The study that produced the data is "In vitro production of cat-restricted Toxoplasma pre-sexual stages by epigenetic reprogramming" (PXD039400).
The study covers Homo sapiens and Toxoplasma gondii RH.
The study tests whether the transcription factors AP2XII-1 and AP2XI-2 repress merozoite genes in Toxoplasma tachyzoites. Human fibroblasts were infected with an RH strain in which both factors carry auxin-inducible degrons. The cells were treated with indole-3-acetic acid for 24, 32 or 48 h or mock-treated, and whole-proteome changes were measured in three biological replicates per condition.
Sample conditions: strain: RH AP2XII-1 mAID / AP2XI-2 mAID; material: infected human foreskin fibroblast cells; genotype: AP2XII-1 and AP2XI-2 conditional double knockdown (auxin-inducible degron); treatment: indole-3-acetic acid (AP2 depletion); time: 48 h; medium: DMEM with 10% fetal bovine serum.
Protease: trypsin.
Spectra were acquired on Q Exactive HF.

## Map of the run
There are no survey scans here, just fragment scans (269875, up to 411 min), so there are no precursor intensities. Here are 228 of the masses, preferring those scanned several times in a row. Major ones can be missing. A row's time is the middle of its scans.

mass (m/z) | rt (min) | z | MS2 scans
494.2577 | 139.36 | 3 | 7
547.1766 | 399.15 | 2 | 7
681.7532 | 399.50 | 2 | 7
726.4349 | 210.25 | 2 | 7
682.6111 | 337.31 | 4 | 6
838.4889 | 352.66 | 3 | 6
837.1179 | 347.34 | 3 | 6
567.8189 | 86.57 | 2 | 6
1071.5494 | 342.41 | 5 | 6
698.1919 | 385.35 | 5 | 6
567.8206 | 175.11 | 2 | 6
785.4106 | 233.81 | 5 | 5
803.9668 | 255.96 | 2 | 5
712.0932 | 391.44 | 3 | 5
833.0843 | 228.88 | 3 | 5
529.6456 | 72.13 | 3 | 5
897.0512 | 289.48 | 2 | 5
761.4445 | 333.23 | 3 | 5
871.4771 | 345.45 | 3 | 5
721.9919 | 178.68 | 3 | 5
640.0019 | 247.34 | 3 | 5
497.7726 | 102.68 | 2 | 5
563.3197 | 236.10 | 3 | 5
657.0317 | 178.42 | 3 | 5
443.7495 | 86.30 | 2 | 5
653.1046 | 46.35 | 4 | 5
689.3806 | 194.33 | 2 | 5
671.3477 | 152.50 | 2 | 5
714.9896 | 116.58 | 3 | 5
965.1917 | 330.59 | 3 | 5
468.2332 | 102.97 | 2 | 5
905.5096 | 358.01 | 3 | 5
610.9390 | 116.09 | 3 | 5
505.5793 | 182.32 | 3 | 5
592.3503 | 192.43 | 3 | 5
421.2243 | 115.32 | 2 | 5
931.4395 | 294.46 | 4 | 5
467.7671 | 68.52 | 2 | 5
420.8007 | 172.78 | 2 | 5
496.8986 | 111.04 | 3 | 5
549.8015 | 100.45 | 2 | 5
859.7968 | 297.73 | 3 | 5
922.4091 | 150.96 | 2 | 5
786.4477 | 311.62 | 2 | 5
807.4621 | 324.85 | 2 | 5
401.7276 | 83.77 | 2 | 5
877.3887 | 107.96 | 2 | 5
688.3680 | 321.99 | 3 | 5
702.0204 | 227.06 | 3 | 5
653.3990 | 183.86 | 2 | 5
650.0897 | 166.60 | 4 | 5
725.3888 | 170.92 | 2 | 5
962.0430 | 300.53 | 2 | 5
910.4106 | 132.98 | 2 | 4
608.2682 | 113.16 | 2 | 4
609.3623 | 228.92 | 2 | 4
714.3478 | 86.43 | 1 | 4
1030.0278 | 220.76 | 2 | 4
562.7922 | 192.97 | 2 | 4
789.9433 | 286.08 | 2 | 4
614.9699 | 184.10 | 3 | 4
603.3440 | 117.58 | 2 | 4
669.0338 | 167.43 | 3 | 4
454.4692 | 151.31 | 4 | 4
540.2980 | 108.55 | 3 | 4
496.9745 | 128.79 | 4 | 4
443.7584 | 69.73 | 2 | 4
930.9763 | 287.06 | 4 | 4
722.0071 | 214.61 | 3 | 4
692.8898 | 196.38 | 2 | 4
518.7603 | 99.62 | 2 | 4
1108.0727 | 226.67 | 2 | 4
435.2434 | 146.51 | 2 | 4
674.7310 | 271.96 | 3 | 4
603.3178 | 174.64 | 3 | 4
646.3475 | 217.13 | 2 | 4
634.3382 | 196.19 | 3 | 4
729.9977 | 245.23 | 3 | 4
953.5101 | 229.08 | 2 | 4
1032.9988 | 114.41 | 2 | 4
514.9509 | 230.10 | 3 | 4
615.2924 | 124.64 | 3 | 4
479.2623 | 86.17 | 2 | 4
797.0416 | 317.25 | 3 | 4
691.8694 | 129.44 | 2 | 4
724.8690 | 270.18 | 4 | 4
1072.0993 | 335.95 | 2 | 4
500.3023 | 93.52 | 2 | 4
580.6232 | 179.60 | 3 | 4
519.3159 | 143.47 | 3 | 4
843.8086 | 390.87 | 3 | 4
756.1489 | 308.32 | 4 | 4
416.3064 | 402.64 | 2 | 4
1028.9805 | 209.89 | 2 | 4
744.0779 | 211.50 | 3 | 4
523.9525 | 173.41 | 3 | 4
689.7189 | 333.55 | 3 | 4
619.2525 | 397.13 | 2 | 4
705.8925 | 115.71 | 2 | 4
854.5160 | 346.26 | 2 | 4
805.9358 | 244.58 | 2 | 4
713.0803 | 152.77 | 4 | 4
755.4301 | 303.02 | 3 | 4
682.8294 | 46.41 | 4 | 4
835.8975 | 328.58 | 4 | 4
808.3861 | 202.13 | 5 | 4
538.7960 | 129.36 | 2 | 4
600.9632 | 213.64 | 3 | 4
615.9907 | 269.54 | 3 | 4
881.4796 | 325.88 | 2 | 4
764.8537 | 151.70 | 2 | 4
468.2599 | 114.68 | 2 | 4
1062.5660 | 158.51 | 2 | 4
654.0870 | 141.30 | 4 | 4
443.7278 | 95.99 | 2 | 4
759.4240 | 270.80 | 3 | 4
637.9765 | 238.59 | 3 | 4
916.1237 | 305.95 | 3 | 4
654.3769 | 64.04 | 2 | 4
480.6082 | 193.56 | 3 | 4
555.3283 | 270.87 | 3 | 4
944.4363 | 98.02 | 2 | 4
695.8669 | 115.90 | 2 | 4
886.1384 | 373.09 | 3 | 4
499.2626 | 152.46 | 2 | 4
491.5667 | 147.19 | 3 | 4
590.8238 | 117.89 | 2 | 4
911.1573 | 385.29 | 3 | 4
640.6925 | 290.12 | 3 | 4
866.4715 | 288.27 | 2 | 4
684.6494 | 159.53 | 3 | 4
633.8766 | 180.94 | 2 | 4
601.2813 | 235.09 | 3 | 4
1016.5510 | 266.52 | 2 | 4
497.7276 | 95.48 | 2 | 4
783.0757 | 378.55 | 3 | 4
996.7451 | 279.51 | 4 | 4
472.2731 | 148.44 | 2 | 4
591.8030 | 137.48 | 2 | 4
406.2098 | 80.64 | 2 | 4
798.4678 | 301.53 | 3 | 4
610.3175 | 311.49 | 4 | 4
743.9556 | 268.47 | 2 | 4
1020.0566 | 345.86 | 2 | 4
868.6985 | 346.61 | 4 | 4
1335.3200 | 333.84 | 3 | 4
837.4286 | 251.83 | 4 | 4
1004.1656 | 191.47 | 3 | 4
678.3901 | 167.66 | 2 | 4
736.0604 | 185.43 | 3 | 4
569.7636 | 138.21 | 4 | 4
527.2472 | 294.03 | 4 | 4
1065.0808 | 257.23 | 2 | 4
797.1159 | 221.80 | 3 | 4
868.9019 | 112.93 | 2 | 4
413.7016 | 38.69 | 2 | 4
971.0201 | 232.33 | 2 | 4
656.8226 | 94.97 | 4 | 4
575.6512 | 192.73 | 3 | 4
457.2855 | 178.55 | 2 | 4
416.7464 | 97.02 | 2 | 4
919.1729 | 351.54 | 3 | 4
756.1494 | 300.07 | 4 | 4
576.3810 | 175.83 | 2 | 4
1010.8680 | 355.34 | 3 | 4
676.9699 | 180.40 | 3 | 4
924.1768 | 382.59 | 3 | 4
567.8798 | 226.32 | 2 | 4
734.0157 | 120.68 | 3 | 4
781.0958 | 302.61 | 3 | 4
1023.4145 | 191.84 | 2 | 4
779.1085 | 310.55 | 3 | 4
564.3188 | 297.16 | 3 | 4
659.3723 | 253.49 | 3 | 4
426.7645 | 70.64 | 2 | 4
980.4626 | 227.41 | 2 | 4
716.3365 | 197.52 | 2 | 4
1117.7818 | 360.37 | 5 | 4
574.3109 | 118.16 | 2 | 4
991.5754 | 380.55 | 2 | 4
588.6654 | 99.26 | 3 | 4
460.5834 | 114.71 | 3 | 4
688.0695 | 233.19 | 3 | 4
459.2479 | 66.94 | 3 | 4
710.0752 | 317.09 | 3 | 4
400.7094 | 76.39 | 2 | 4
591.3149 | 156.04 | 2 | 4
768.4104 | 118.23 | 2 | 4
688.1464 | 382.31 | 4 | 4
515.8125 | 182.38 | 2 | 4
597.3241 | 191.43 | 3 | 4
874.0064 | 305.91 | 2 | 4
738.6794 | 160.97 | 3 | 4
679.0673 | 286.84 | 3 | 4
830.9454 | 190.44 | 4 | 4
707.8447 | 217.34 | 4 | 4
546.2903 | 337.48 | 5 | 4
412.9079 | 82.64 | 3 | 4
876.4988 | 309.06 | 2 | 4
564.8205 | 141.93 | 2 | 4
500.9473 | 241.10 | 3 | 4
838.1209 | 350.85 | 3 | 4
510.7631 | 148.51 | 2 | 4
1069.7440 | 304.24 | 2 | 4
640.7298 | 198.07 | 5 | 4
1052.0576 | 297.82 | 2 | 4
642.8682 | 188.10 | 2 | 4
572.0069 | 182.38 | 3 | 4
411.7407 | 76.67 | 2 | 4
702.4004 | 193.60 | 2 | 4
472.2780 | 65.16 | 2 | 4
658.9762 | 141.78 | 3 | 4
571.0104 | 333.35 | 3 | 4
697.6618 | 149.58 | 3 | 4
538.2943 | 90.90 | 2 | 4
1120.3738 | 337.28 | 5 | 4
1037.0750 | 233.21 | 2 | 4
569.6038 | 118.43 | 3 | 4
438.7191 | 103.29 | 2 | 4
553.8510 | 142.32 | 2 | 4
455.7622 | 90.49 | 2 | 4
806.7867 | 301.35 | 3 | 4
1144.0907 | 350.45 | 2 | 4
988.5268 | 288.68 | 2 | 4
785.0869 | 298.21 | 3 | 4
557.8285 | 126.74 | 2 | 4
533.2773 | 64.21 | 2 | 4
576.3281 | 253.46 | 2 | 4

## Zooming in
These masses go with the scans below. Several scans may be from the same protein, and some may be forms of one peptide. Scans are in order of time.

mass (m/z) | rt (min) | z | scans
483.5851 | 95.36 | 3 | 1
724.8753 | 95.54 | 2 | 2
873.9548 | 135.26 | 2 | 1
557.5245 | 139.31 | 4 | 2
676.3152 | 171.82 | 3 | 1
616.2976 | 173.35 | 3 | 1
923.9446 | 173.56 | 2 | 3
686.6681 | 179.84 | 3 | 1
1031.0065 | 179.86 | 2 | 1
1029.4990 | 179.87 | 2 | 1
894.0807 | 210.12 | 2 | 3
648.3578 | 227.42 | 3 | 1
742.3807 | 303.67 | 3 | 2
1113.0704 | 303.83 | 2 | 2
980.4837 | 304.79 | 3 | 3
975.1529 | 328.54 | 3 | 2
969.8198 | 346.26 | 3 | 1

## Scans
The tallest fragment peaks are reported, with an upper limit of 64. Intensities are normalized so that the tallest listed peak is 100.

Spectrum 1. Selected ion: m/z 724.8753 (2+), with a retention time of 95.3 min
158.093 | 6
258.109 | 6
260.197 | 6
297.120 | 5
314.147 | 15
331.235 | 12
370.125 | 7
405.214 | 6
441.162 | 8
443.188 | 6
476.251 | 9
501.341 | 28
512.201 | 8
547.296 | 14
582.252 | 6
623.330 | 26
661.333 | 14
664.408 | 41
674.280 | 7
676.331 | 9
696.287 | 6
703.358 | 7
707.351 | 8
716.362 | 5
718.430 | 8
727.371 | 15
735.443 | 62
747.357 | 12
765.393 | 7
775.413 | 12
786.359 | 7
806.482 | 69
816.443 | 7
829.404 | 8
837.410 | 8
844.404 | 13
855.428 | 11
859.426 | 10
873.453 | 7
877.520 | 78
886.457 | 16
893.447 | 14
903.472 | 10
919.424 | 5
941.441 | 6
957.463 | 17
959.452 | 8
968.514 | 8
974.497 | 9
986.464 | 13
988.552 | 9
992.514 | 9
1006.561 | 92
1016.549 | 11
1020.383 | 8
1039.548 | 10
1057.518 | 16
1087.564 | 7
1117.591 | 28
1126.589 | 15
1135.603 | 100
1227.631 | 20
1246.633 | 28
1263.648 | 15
Ion assignments: 260.20 (y2); 331.24 (y3); 501.34 (y5); 664.41 (y6); 735.44 (y7); 806.48 (y8); 877.52 (y9); 1006.56 (y10); 1135.60 (y11); 314.15 (b3); 443.19 (b4); 988.55 (y10-H2O); 1117.59 (y11-H2O); 1246.63 (y12-NH3); 623.33 (y12-H2O++); 297.12 (b3-NH3); 158.09 (a2); 716.36 (p-NH3++); 258.11 (internal-QE); 405.21 (internal-AYGL)
Likeliest peptide: NAQEEAAAYGLALK (almost certain, 99%)
Protein: Uncharacterized protein (TGVEG_268835, V4ZS66, Toxoplasma gondii)

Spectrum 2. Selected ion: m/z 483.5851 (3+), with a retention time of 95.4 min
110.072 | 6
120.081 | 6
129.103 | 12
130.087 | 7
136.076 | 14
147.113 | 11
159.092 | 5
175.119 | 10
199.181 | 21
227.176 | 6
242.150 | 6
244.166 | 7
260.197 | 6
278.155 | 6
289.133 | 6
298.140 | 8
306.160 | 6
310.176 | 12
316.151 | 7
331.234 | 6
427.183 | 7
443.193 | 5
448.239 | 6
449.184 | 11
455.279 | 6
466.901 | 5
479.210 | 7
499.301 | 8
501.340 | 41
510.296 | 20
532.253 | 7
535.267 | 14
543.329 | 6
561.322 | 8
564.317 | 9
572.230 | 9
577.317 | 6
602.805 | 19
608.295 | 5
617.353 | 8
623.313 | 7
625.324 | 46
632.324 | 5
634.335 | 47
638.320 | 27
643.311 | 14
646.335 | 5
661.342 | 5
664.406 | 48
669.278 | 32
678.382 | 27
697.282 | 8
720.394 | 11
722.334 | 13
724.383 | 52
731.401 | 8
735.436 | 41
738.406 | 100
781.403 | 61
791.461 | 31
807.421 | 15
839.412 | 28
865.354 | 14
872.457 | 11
The same neutral mass as scan 1, at another charge and at about the same time. Recurring here: that scan's b4, y2, y3, y5, y6 and y7.
Ion assignments: 147.11 (y1); 260.20 (y2); 331.23 (y3); 501.34 (y5); 664.41 (y6); 735.44 (y7); 632.32 (y12++); 443.19 (b4); 572.23 (b5); 129.10 (y1-H2O); 130.09 (y1-NH3); 697.28 (b7-NH3); 136.08 (immonium Y)
Likeliest peptide: NAQEEAAAYGLALK (almost certain, 99%)
Protein: Uncharacterized protein (TGVEG_268835, V4ZS66, Toxoplasma gondii)

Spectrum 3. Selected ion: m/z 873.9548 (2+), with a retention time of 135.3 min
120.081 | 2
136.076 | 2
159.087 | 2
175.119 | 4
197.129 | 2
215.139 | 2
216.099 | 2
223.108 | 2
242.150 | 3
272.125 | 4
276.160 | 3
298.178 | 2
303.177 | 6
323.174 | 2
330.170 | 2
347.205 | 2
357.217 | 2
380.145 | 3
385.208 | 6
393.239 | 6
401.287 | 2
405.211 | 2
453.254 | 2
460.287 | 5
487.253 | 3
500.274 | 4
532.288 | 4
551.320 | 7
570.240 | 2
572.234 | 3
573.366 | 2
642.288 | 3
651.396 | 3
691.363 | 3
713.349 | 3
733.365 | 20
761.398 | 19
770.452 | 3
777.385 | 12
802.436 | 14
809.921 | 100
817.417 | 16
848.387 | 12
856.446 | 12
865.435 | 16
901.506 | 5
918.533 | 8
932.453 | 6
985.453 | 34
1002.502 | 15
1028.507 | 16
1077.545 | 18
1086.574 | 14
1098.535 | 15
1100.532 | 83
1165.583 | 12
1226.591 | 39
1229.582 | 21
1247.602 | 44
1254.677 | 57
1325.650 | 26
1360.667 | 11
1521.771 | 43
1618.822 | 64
Ion assignments: 175.12 (y1); 532.29 (y4); 733.37 (y6); 848.39 (y7); 985.45 (y8); 1098.54 (y9); 1226.59 (y10); 1325.65 (y11); 1521.77 (y13); 761.40 (y13++); 1618.82 (y14); 809.92 (y14++); 323.17 (b3); 405.21 (b4-NH3); 865.44 (p-NH3++); 197.13 (internal-PV); 242.15 (internal-QL); 136.08 (immonium Y)
Likeliest peptide: QPPVVQLHDSNPYPR (almost certain, 99%)
Protein: Collagen alpha-1(XVIII) chain (COL18A1, P39060, Homo sapiens)

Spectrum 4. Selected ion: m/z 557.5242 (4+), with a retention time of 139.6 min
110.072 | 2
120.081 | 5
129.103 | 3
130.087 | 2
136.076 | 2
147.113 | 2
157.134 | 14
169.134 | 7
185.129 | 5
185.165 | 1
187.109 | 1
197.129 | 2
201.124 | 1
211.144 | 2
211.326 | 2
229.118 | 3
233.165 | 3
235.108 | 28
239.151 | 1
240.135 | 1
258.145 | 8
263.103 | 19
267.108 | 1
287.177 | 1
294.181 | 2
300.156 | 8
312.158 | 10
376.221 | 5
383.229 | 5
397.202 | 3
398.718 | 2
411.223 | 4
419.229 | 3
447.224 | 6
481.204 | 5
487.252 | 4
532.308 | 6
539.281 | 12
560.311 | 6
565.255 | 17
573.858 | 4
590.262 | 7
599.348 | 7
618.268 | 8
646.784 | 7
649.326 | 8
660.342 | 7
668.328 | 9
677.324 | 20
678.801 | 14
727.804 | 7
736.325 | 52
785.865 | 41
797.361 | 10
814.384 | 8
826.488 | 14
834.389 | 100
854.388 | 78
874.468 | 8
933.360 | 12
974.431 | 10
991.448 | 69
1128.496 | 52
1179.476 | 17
Ion assignments: 147.11 (y1); 376.22 (y3); 539.28 (y4); 668.33 (y5); 797.36 (y6); 854.39 (y7); 991.45 (y8); 1128.50 (y9); 678.80 (y11++); 736.33 (y12++); 785.87 (y13++); 834.39 (y14++); 185.13 (b2); 300.16 (b3); 447.22 (b4); 560.31 (b5); 129.10 (y1-H2O); 130.09 (y1-NH3); 258.15 (y2-NH3); 974.43 (y8-NH3); 727.80 (y12-NH3++); 157.13 (a2); 419.23 (a4); 169.13 (internal-PV-CO); 197.13 (internal-PV); 201.12 (internal-LD-CO); 211.14 (internal-LP); 229.12 (internal-LD); 235.11 (internal-DF-CO); 263.10 (internal-DF); 267.11 (internal-EH); 312.16 (internal-PVD); 411.22 (internal-PVDV); 481.20 (internal-DVEH); 677.32 (internal-PVDVEH); 110.07 (immonium H); 120.08 (immonium F); 136.08 (immonium Y)
Likeliest peptide: ALDFLPVDVEHHGEEYTQK (almost certain, 99%)
Protein: Uncharacterized protein (TGVEG_268835, V4ZS66, Toxoplasma gondii)

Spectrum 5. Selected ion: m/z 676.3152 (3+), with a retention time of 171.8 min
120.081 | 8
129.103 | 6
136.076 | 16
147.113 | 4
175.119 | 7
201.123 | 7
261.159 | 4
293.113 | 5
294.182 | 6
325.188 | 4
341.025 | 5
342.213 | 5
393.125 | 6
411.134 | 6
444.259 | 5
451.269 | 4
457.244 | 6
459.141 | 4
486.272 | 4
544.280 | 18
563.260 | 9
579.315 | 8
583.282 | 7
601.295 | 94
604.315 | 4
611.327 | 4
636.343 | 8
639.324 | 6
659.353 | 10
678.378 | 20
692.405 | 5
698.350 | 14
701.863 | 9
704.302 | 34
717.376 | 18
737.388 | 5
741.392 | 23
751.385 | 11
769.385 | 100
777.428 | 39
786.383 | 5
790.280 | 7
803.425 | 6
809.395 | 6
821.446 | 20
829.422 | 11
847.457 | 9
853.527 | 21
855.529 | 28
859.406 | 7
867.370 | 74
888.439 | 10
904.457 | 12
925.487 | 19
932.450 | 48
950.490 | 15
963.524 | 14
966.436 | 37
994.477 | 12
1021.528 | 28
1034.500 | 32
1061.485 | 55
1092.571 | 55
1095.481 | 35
Ion assignments: 147.11 (y1); 294.18 (y2); 457.24 (y3); 544.28 (y4); 704.30 (y5); 867.37 (y6); 966.44 (y7); 1095.48 (y8); 486.27 (b4); 601.30 (b5); 698.35 (b6); 769.39 (b7); 932.45 (b8); 1061.49 (b9); 129.10 (y1-H2O); 583.28 (b5-H2O); 751.39 (b7-H2O); 741.39 (a7); 904.46 (a8); 293.11 (internal-YE); 393.13 (internal-YC(+57.02)S-H2O); 411.13 (internal-YC(+57.02)S); 120.08 (immonium F); 136.08 (immonium Y)
Likeliest peptide: LRTDDPAYEVYC(+57.02)SYFK (almost certain, 99%)
Protein: Uncharacterized protein (TGVEG_268835, V4ZS66, Toxoplasma gondii)

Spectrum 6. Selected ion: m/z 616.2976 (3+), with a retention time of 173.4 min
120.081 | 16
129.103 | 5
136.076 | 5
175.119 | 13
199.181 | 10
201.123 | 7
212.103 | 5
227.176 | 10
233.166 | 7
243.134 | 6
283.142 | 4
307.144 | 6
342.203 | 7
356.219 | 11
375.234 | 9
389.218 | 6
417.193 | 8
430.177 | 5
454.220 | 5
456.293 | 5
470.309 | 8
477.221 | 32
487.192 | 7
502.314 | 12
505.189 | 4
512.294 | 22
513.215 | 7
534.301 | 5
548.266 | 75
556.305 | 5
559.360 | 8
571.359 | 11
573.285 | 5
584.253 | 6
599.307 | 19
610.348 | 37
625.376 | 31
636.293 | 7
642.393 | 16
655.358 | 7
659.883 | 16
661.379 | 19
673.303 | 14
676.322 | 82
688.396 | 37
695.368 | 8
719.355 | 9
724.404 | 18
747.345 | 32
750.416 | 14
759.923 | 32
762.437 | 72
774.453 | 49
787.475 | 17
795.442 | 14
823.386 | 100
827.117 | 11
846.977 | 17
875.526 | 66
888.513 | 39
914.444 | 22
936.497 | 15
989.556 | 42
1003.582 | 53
Ion assignments: 175.12 (y1); 477.22 (y4); 548.27 (y5); 676.32 (y6); 823.39 (y7); 389.22 (b3); 233.17 (a2); 120.08 (immonium F); 136.08 (immonium Y)
Likeliest peptide: FLQYETELFQAC(+57.02)AAR (highly likely, 90%)
Protein: Uncharacterized protein (TGVEG_268835, V4ZS66, Toxoplasma gondii)

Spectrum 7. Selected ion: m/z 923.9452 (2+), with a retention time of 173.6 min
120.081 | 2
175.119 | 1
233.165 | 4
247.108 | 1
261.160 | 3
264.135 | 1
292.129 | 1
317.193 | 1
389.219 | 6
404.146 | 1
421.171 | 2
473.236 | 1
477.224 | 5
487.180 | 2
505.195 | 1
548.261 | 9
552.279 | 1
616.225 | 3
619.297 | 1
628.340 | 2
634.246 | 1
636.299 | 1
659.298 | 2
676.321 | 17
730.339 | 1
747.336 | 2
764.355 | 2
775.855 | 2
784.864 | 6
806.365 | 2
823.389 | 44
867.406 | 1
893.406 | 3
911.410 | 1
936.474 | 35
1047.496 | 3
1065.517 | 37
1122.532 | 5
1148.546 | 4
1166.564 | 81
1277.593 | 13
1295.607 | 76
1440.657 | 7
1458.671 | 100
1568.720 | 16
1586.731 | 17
The same neutral mass as scan 6, at another charge and at about the same time. Recurring here: scan 6's b3, y1, y4, y5, y6 and y7.
Ion assignments: 175.12 (y1); 317.19 (y3); 477.22 (y4); 548.26 (y5); 676.32 (y6); 823.39 (y7); 936.47 (y8); 1065.52 (y9); 1166.56 (y10); 1295.61 (y11); 1458.67 (y12); 1586.73 (y13); 261.16 (b2); 389.22 (b3); 552.28 (b4); 911.41 (b7); 659.30 (y6-NH3); 806.37 (y7-NH3); 1047.50 (y9-H2O); 1148.55 (y10-H2O); 1277.59 (y11-H2O); 1440.66 (y12-H2O); 1568.72 (y13-H2O); 784.86 (y13-H2O++); 764.36 (b6-H2O); 893.41 (b7-H2O); 233.17 (a2); 264.14 (internal-QY-CO); 292.13 (internal-QY); 421.17 (internal-QYE); 120.08 (immonium F)
Likeliest peptide: FLQYETELFQAC(+57.02)AAR (almost certain, 99%)
Protein: Uncharacterized protein (TGVEG_268835, V4ZS66, Toxoplasma gondii)

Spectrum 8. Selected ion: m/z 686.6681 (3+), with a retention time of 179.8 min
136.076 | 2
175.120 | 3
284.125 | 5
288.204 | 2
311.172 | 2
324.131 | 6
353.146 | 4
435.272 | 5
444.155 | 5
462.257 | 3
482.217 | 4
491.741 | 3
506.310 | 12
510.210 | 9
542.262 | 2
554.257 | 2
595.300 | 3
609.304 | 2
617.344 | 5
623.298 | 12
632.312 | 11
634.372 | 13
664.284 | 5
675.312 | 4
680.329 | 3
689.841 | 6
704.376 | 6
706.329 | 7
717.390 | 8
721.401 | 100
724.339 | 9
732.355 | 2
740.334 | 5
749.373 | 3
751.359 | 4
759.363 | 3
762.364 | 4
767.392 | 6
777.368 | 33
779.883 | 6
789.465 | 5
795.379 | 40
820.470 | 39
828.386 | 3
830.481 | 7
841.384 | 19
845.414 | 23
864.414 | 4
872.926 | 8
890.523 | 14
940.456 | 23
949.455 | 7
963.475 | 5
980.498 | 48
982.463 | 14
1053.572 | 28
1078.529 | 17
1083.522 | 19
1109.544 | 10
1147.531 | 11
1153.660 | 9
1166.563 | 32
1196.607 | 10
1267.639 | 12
Ion assignments: 175.12 (y1); 288.20 (y2); 435.27 (y3); 506.31 (y4); 634.37 (y5); 721.40 (y6); 820.47 (y7); 980.50 (y8); 1109.54 (y9); 1166.56 (y10); 632.31 (y11++); 324.13 (b3); 510.21 (b4); 623.30 (b5); 724.34 (b6); 795.38 (b7); 949.46 (b9); 617.34 (y5-NH3); 704.38 (y6-NH3); 963.48 (y8-NH3); 706.33 (b6-H2O); 777.37 (b7-H2O); 482.22 (a4); 595.30 (a5); 284.13 (internal-PGE); 444.16 (internal-PGEC(+57.02))
Likeliest peptide: GEHWLTAPGEC(+57.02)VSQAFLR (almost certain, 99%)
Protein: Uncharacterized protein (TGVEG_268835, V4ZS66, Toxoplasma gondii)
Another precursor seems to contribute: NPVWYQALTHGLNEEQR, charge 3, m/z 685.67; its peaks: 311.17 (b3); 845.41 (y7); 1083.52 (y9); 1196.61 (y10); 1267.64 (y11)

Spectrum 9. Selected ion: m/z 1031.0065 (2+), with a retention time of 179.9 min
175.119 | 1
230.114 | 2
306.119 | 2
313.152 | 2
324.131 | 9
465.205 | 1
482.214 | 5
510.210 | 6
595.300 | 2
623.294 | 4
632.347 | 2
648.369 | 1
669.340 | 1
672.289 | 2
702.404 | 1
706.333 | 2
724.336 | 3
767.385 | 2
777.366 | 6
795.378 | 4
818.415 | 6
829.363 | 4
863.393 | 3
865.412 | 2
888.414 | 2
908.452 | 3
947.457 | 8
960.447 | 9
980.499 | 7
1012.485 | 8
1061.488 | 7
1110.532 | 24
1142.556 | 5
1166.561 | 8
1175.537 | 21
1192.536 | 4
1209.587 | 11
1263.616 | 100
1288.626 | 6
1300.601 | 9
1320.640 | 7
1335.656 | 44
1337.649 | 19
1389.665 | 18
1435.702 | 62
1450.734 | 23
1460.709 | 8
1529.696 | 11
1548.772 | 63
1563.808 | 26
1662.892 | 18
Ion assignments: 175.12 (y1); 980.50 (y8); 1166.56 (y10); 1263.62 (y11); 1435.70 (y13); 1548.77 (y14); 324.13 (b3); 510.21 (b4); 623.29 (b5); 724.34 (b6); 795.38 (b7); 306.12 (b3-H2O); 706.33 (b6-H2O); 777.37 (b7-H2O); 482.21 (a4); 595.30 (a5); 767.39 (a7)
Likeliest peptide: GEHWLTAPGEC(+57.02)VSQAFLR isolated at M+3 (highly likely, 90%)
Protein: Uncharacterized protein (TGVEG_268835, V4ZS66, Toxoplasma gondii)

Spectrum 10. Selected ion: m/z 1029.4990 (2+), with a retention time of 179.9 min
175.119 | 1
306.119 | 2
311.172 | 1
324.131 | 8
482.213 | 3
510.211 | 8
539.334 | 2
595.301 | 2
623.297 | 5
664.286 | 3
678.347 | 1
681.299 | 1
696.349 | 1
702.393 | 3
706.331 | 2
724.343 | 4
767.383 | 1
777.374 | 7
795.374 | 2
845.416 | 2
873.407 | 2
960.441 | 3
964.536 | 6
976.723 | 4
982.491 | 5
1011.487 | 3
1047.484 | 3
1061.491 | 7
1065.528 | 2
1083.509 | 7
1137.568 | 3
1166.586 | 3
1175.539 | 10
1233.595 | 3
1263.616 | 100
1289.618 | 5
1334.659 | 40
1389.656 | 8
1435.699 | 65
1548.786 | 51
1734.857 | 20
Same neutral mass as scan 8, at another charge and at about the same time. The peaks in common include scan 8's b3, b4, b5, b6, b7 and y1.
Ion assignments: 175.12 (y1); 1263.62 (y11); 1334.66 (y12); 1435.70 (y13); 1548.79 (y14); 1734.86 (y15); 324.13 (b3); 510.21 (b4); 623.30 (b5); 724.34 (b6); 795.37 (b7); 306.12 (b3-H2O); 706.33 (b6-H2O); 777.37 (b7-H2O); 482.21 (a4); 595.30 (a5); 696.35 (a6); 767.38 (a7)
Likeliest peptide: GEHWLTAPGEC(+57.02)VSQAFLR (highly likely, 90%)
Protein: Uncharacterized protein (TGVEG_268835, V4ZS66, Toxoplasma gondii)

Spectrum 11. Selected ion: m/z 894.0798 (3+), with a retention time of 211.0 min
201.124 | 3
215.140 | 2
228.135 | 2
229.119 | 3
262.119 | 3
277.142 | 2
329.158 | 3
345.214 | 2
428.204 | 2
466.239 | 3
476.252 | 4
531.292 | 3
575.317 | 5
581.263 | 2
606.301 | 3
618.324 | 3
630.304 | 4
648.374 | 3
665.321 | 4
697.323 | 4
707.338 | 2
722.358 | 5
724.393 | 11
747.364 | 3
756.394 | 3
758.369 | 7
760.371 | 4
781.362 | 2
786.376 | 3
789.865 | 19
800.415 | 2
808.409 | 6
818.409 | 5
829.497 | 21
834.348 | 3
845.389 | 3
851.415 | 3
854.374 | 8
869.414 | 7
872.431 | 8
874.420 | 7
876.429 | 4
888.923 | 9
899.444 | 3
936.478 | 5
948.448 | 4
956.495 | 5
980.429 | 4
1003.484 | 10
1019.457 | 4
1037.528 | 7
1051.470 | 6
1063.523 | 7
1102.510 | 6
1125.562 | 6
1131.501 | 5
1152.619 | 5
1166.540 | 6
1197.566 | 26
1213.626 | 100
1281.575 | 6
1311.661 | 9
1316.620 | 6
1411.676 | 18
Ion assignments: -
Likeliest peptide: no peptide assigned

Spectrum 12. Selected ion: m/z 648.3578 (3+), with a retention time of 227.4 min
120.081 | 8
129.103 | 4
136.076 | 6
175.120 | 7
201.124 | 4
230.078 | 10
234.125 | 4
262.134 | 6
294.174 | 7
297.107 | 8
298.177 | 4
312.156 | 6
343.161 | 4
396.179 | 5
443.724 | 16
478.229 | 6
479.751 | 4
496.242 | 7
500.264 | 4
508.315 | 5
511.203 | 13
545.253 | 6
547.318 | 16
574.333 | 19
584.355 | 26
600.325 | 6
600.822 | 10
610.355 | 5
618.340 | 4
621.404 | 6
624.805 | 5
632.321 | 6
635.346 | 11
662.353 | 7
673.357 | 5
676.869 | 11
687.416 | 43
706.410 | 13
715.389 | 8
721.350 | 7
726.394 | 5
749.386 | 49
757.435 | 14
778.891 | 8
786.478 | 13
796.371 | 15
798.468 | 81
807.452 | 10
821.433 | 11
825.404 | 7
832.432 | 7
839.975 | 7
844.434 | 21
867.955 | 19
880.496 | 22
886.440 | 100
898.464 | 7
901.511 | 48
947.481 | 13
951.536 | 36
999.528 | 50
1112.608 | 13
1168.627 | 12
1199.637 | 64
Ion assignments: 175.12 (y1); 547.32 (y5); 662.35 (y6); 749.39 (y7); 886.44 (y8); 443.72 (y8++); 999.53 (y9); 500.26 (y9++); 1112.61 (y10); 1199.64 (y11); 600.33 (y11++); 706.41 (y13++); 807.45 (y15++); 312.16 (b3-H2O); 726.39 (b7-H2O)
Likeliest peptide: ETVTTLVSLLHSDTALSR (almost certain, 99%)
Protein: Uncharacterized protein (TGVEG_201210, V4ZGA2, Toxoplasma gondii)
Another precursor seems to contribute: DNIAC(+57.02)VILTFK, charge 2, m/z 647.35; its peaks: 230.08 (b2); 343.16 (b3); 508.32 (y4); 621.40 (y5); 880.50 (y7); 951.54 (y8)

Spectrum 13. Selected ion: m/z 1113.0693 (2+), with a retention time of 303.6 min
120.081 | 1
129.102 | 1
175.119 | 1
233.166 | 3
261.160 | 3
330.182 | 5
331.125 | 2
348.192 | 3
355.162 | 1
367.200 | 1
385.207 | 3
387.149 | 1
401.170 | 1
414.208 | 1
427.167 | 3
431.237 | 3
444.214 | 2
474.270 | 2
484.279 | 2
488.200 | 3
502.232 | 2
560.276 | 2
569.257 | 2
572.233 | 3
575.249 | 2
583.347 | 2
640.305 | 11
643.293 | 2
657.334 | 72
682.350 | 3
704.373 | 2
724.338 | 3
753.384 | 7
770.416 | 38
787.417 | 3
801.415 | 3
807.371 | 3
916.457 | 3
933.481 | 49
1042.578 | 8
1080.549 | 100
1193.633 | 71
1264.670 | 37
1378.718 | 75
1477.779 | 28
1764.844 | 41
Ion assignments: 175.12 (y1); 431.24 (y3); 560.28 (y4); 657.33 (y5); 770.42 (y6); 933.48 (y7); 1080.55 (y8); 1193.63 (y9); 1264.67 (y10); 1378.72 (y11); 1477.78 (y12); 1764.84 (y15); 261.16 (b2); 348.19 (b3); 414.21 (y3-NH3); 640.31 (y5-NH3); 753.38 (y6-NH3); 916.46 (y7-NH3); 330.18 (b3-H2O); 233.17 (a2); 355.16 (internal-PEQ); 387.15 (internal-GDDV); 401.17 (internal-LGDD); 120.08 (immonium F)
Likeliest peptide: LFSLGDDVNALFYLPEQQR (almost certain, 99%)
Protein: Uncharacterized protein (TGVEG_268835, V4ZS66, Toxoplasma gondii)

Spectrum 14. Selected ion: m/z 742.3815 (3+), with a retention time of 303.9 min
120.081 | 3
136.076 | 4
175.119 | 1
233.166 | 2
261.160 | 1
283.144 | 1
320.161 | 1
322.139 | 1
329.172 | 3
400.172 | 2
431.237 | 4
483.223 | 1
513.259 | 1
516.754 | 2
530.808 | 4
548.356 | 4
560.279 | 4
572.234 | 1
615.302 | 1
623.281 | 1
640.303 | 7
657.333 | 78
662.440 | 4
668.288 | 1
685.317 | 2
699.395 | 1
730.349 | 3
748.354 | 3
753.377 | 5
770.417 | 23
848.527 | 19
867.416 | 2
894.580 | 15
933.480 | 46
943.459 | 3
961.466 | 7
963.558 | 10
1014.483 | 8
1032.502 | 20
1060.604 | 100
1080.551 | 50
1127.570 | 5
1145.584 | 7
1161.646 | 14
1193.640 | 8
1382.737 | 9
The same neutral mass as scan 13, in a different charge state and at about the same time. Shared peaks include scan 13's y1, y3, y4, y5, y6, y7, y8 and y9.
Ion assignments: 175.12 (y1); 431.24 (y3); 560.28 (y4); 657.33 (y5); 329.17 (y5++); 770.42 (y6); 933.48 (y7); 1080.55 (y8); 1193.64 (y9); 261.16 (b2); 748.35 (b7); 961.47 (b9); 1032.50 (b10); 1145.58 (b11); 640.30 (y5-NH3); 320.16 (y5-H2O++); 730.35 (b7-H2O); 943.46 (b9-H2O); 1014.48 (b10-H2O); 1127.57 (b11-H2O); 233.17 (a2); 483.22 (internal-PEQQ); 120.08 (immonium F); 136.08 (immonium Y)
Likeliest peptide: LFSLGDDVNALFYLPEQQR (almost certain, 99%)
Protein: Uncharacterized protein (TGVEG_268835, V4ZS66, Toxoplasma gondii)

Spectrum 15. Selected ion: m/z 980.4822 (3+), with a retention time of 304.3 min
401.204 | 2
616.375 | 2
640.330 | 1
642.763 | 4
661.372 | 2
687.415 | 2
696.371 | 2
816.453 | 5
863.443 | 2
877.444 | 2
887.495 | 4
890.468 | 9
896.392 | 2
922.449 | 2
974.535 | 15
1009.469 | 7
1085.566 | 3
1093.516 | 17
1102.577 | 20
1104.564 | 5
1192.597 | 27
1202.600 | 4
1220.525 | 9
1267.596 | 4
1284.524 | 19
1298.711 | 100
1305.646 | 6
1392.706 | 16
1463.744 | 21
Ion assignments: 616.38 (y6); 687.42 (y7); 816.45 (y8); 887.50 (y9); 974.54 (y10); 1102.58 (y11); 1298.71 (y13); 896.39 (b7); 1009.47 (b8); 1284.52 (b10); 642.76 (b10++); 1085.57 (y11-NH3); 877.44 (y17-NH3++); 1220.53 (b10-CH4SO); 401.20 (internal-EALS)
Likeliest peptide: LM(+15.99)GHFM(+15.99)FLC(+57.02)DPFIPVQSAEALSAVAR (highly likely, 90%)
Protein: Uncharacterized protein (TGVEG_268835, V4ZS66, Toxoplasma gondii)

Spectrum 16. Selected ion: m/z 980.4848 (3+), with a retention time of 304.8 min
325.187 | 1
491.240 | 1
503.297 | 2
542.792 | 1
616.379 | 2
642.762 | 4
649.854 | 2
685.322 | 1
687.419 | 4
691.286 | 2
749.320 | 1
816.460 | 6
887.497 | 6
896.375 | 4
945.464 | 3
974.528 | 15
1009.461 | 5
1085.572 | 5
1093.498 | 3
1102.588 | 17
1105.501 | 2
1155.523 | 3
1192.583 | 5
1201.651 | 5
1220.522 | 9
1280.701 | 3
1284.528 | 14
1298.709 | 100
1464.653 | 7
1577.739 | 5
The same precursor as scan 15. Shared peaks include scan 15's b10++, y6, y7, y8, y9, y10, y11 and y13.
Ion assignments: 503.30 (y5); 616.38 (y6); 687.42 (y7); 816.46 (y8); 887.50 (y9); 974.53 (y10); 1102.59 (y11); 1201.65 (y12); 1298.71 (y13); 649.85 (y13++); 749.32 (b6); 896.38 (b7); 1009.46 (b8); 1284.53 (b10); 642.76 (b10++); 691.29 (b11++); 1085.57 (y11-NH3); 542.79 (y11-H2O++); 1280.70 (y13-H2O); 945.46 (b8-CH4SO); 1105.50 (b9-CH4SO); 1220.52 (b10-CH4SO); 1464.65 (b12-CH4SO); 1577.74 (b13-CH4SO); 325.19 (internal-PVQ)
Likeliest peptide: LM(+15.99)GHFM(+15.99)FLC(+57.02)DPFIPVQSAEALSAVAR (almost certain, 99%)
Protein: Uncharacterized protein (TGVEG_268835, V4ZS66, Toxoplasma gondii)

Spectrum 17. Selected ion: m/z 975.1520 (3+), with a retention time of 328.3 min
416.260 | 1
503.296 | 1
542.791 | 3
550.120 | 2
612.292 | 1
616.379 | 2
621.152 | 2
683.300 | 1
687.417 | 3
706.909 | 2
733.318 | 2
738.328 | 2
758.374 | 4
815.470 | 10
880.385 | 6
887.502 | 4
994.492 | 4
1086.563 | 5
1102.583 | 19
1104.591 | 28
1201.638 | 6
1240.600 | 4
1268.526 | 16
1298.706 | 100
Against scan 15, this peptide measures about 15.99 Da lighter. Recurring here: scan 15's y6, y7, y9, y11 and y13. Shifted by that mass: that scan's b7 to 880.39, b10 to 1268.53.
Ion assignments: 416.26 (y4); 503.30 (y5); 616.38 (y6); 687.42 (y7); 887.50 (y9); 1102.58 (y11); 1201.64 (y12); 1298.71 (y13); 733.32 (b6); 880.39 (b7); 1268.53 (b10); 683.30 (b11++); 542.79 (y11-H2O++)
Likeliest peptide: LM(+15.99)GHFMFLC(+57.02)DPFIPVQSAEALSAVAR (about even, 50%); else LMGHFM(+15.99)FLC(+57.02)DPFIPVQSAEALSAVAR (about even, 40%)
These differ only in where the modification sits.
Protein: Uncharacterized protein (TGVEG_268835, V4ZS66, Toxoplasma gondii)

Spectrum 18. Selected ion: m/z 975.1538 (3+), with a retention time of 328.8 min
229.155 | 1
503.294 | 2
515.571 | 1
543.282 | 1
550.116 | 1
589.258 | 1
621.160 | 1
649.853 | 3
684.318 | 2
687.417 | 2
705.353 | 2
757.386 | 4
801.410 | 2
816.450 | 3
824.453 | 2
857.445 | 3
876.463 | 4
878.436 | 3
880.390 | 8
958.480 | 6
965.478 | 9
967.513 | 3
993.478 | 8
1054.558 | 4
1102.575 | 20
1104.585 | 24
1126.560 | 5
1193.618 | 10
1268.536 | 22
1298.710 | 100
Ion assignments: 503.29 (y5); 687.42 (y7); 816.45 (y8); 1102.58 (y11); 1298.71 (y13); 649.85 (y13++); 880.39 (b7); 993.48 (b8); 1268.54 (b10); 543.28 (y11-NH3++); 965.48 (a8)
Likeliest peptide: LM(+15.99)GHFMFLC(+57.02)DPFIPVQSAEALSAVAR (about even, 45%); else LMGHFM(+15.99)FLC(+57.02)DPFIPVQSAEALSAVAR (about even, 45%)
These differ only in where the modification sits.
Protein: Uncharacterized protein (TGVEG_268835, V4ZS66, Toxoplasma gondii)

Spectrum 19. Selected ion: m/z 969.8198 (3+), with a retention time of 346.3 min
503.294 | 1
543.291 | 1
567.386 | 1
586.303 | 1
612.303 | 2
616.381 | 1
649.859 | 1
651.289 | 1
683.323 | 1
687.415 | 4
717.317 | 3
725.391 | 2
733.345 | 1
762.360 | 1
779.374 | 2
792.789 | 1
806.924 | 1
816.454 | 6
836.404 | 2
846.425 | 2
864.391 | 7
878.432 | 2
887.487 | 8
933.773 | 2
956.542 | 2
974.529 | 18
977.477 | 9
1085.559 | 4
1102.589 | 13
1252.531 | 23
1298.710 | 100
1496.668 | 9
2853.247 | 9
Compared with scan 15, the neutral mass is about 31.99 Da lighter. The peaks in common include scan 15's y6, y7, y8, y9, y10, y11 and y13. Shifted by that mass: that scan's b7 to 864.39, b8 to 977.48, b10 to 1252.53.
Ion assignments: 503.29 (y5); 616.38 (y6); 687.42 (y7); 816.45 (y8); 887.49 (y9); 974.53 (y10); 1102.59 (y11); 1298.71 (y13); 649.86 (y13++); 717.32 (b6); 864.39 (b7); 977.48 (b8); 1252.53 (b10); 1496.67 (b12); 1085.56 (y11-NH3); 543.29 (y11-NH3++); 612.30 (internal-PVQSAE)
Likeliest peptide: LMGHFMFLC(+57.02)DPFIPVQSAEALSAVAR (almost certain, 99%)
Protein: Uncharacterized protein (TGVEG_268835, V4ZS66, Toxoplasma gondii)

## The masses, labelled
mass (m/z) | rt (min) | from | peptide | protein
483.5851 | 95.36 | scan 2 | NAQEEAAAYGLALK | Uncharacterized protein (V4ZS66)
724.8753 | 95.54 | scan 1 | NAQEEAAAYGLALK | Uncharacterized protein (V4ZS66)
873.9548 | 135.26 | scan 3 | QPPVVQLHDSNPYPR | COL18A1
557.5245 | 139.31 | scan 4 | ALDFLPVDVEHHGEEYTQK | Uncharacterized protein (V4ZS66)
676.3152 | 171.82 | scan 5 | LRTDDPAYEVYC(+57.02)SYFK | Uncharacterized protein (V4ZS66)
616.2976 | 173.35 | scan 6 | FLQYETELFQAC(+57.02)AAR | Uncharacterized protein (V4ZS66)
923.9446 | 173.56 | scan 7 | FLQYETELFQAC(+57.02)AAR | Uncharacterized protein (V4ZS66)
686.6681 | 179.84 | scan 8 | GEHWLTAPGEC(+57.02)VSQAFLR | Uncharacterized protein (V4ZS66)
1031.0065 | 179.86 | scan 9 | GEHWLTAPGEC(+57.02)VSQAFLR isolated at M+3 | Uncharacterized protein (V4ZS66)
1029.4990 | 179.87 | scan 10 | GEHWLTAPGEC(+57.02)VSQAFLR | Uncharacterized protein (V4ZS66)
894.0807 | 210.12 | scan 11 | unknown | -
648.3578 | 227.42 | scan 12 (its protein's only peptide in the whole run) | ETVTTLVSLLHSDTALSR | Uncharacterized protein (V4ZGA2) (rests on one peptide)
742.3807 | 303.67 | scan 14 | LFSLGDDVNALFYLPEQQR | Uncharacterized protein (V4ZS66)
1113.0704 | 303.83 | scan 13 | LFSLGDDVNALFYLPEQQR | Uncharacterized protein (V4ZS66)
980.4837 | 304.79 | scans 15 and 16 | LM(+15.99)GHFM(+15.99)FLC(+57.02)DPFIPVQSAEALSAVAR | Uncharacterized protein (V4ZS66)
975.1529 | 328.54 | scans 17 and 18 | LM(+15.99)GHFMFLC(+57.02)DPFIPVQSAEALSAVAR (site uncertain) | Uncharacterized protein (V4ZS66)
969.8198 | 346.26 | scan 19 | LMGHFMFLC(+57.02)DPFIPVQSAEALSAVAR | Uncharacterized protein (V4ZS66)

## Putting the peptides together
- Scans 1, 2, 4, 5, 6, 7, 8, 9, 10, 13, 14, 15, 16, 17, 18 and 19: 7 peptides of Uncharacterized protein (TGVEG_268835, V4ZS66, Toxoplasma gondii). These scans cover residues 524-583, 591-609, 652-669, 671-686 and 713-726 of its 767 residues.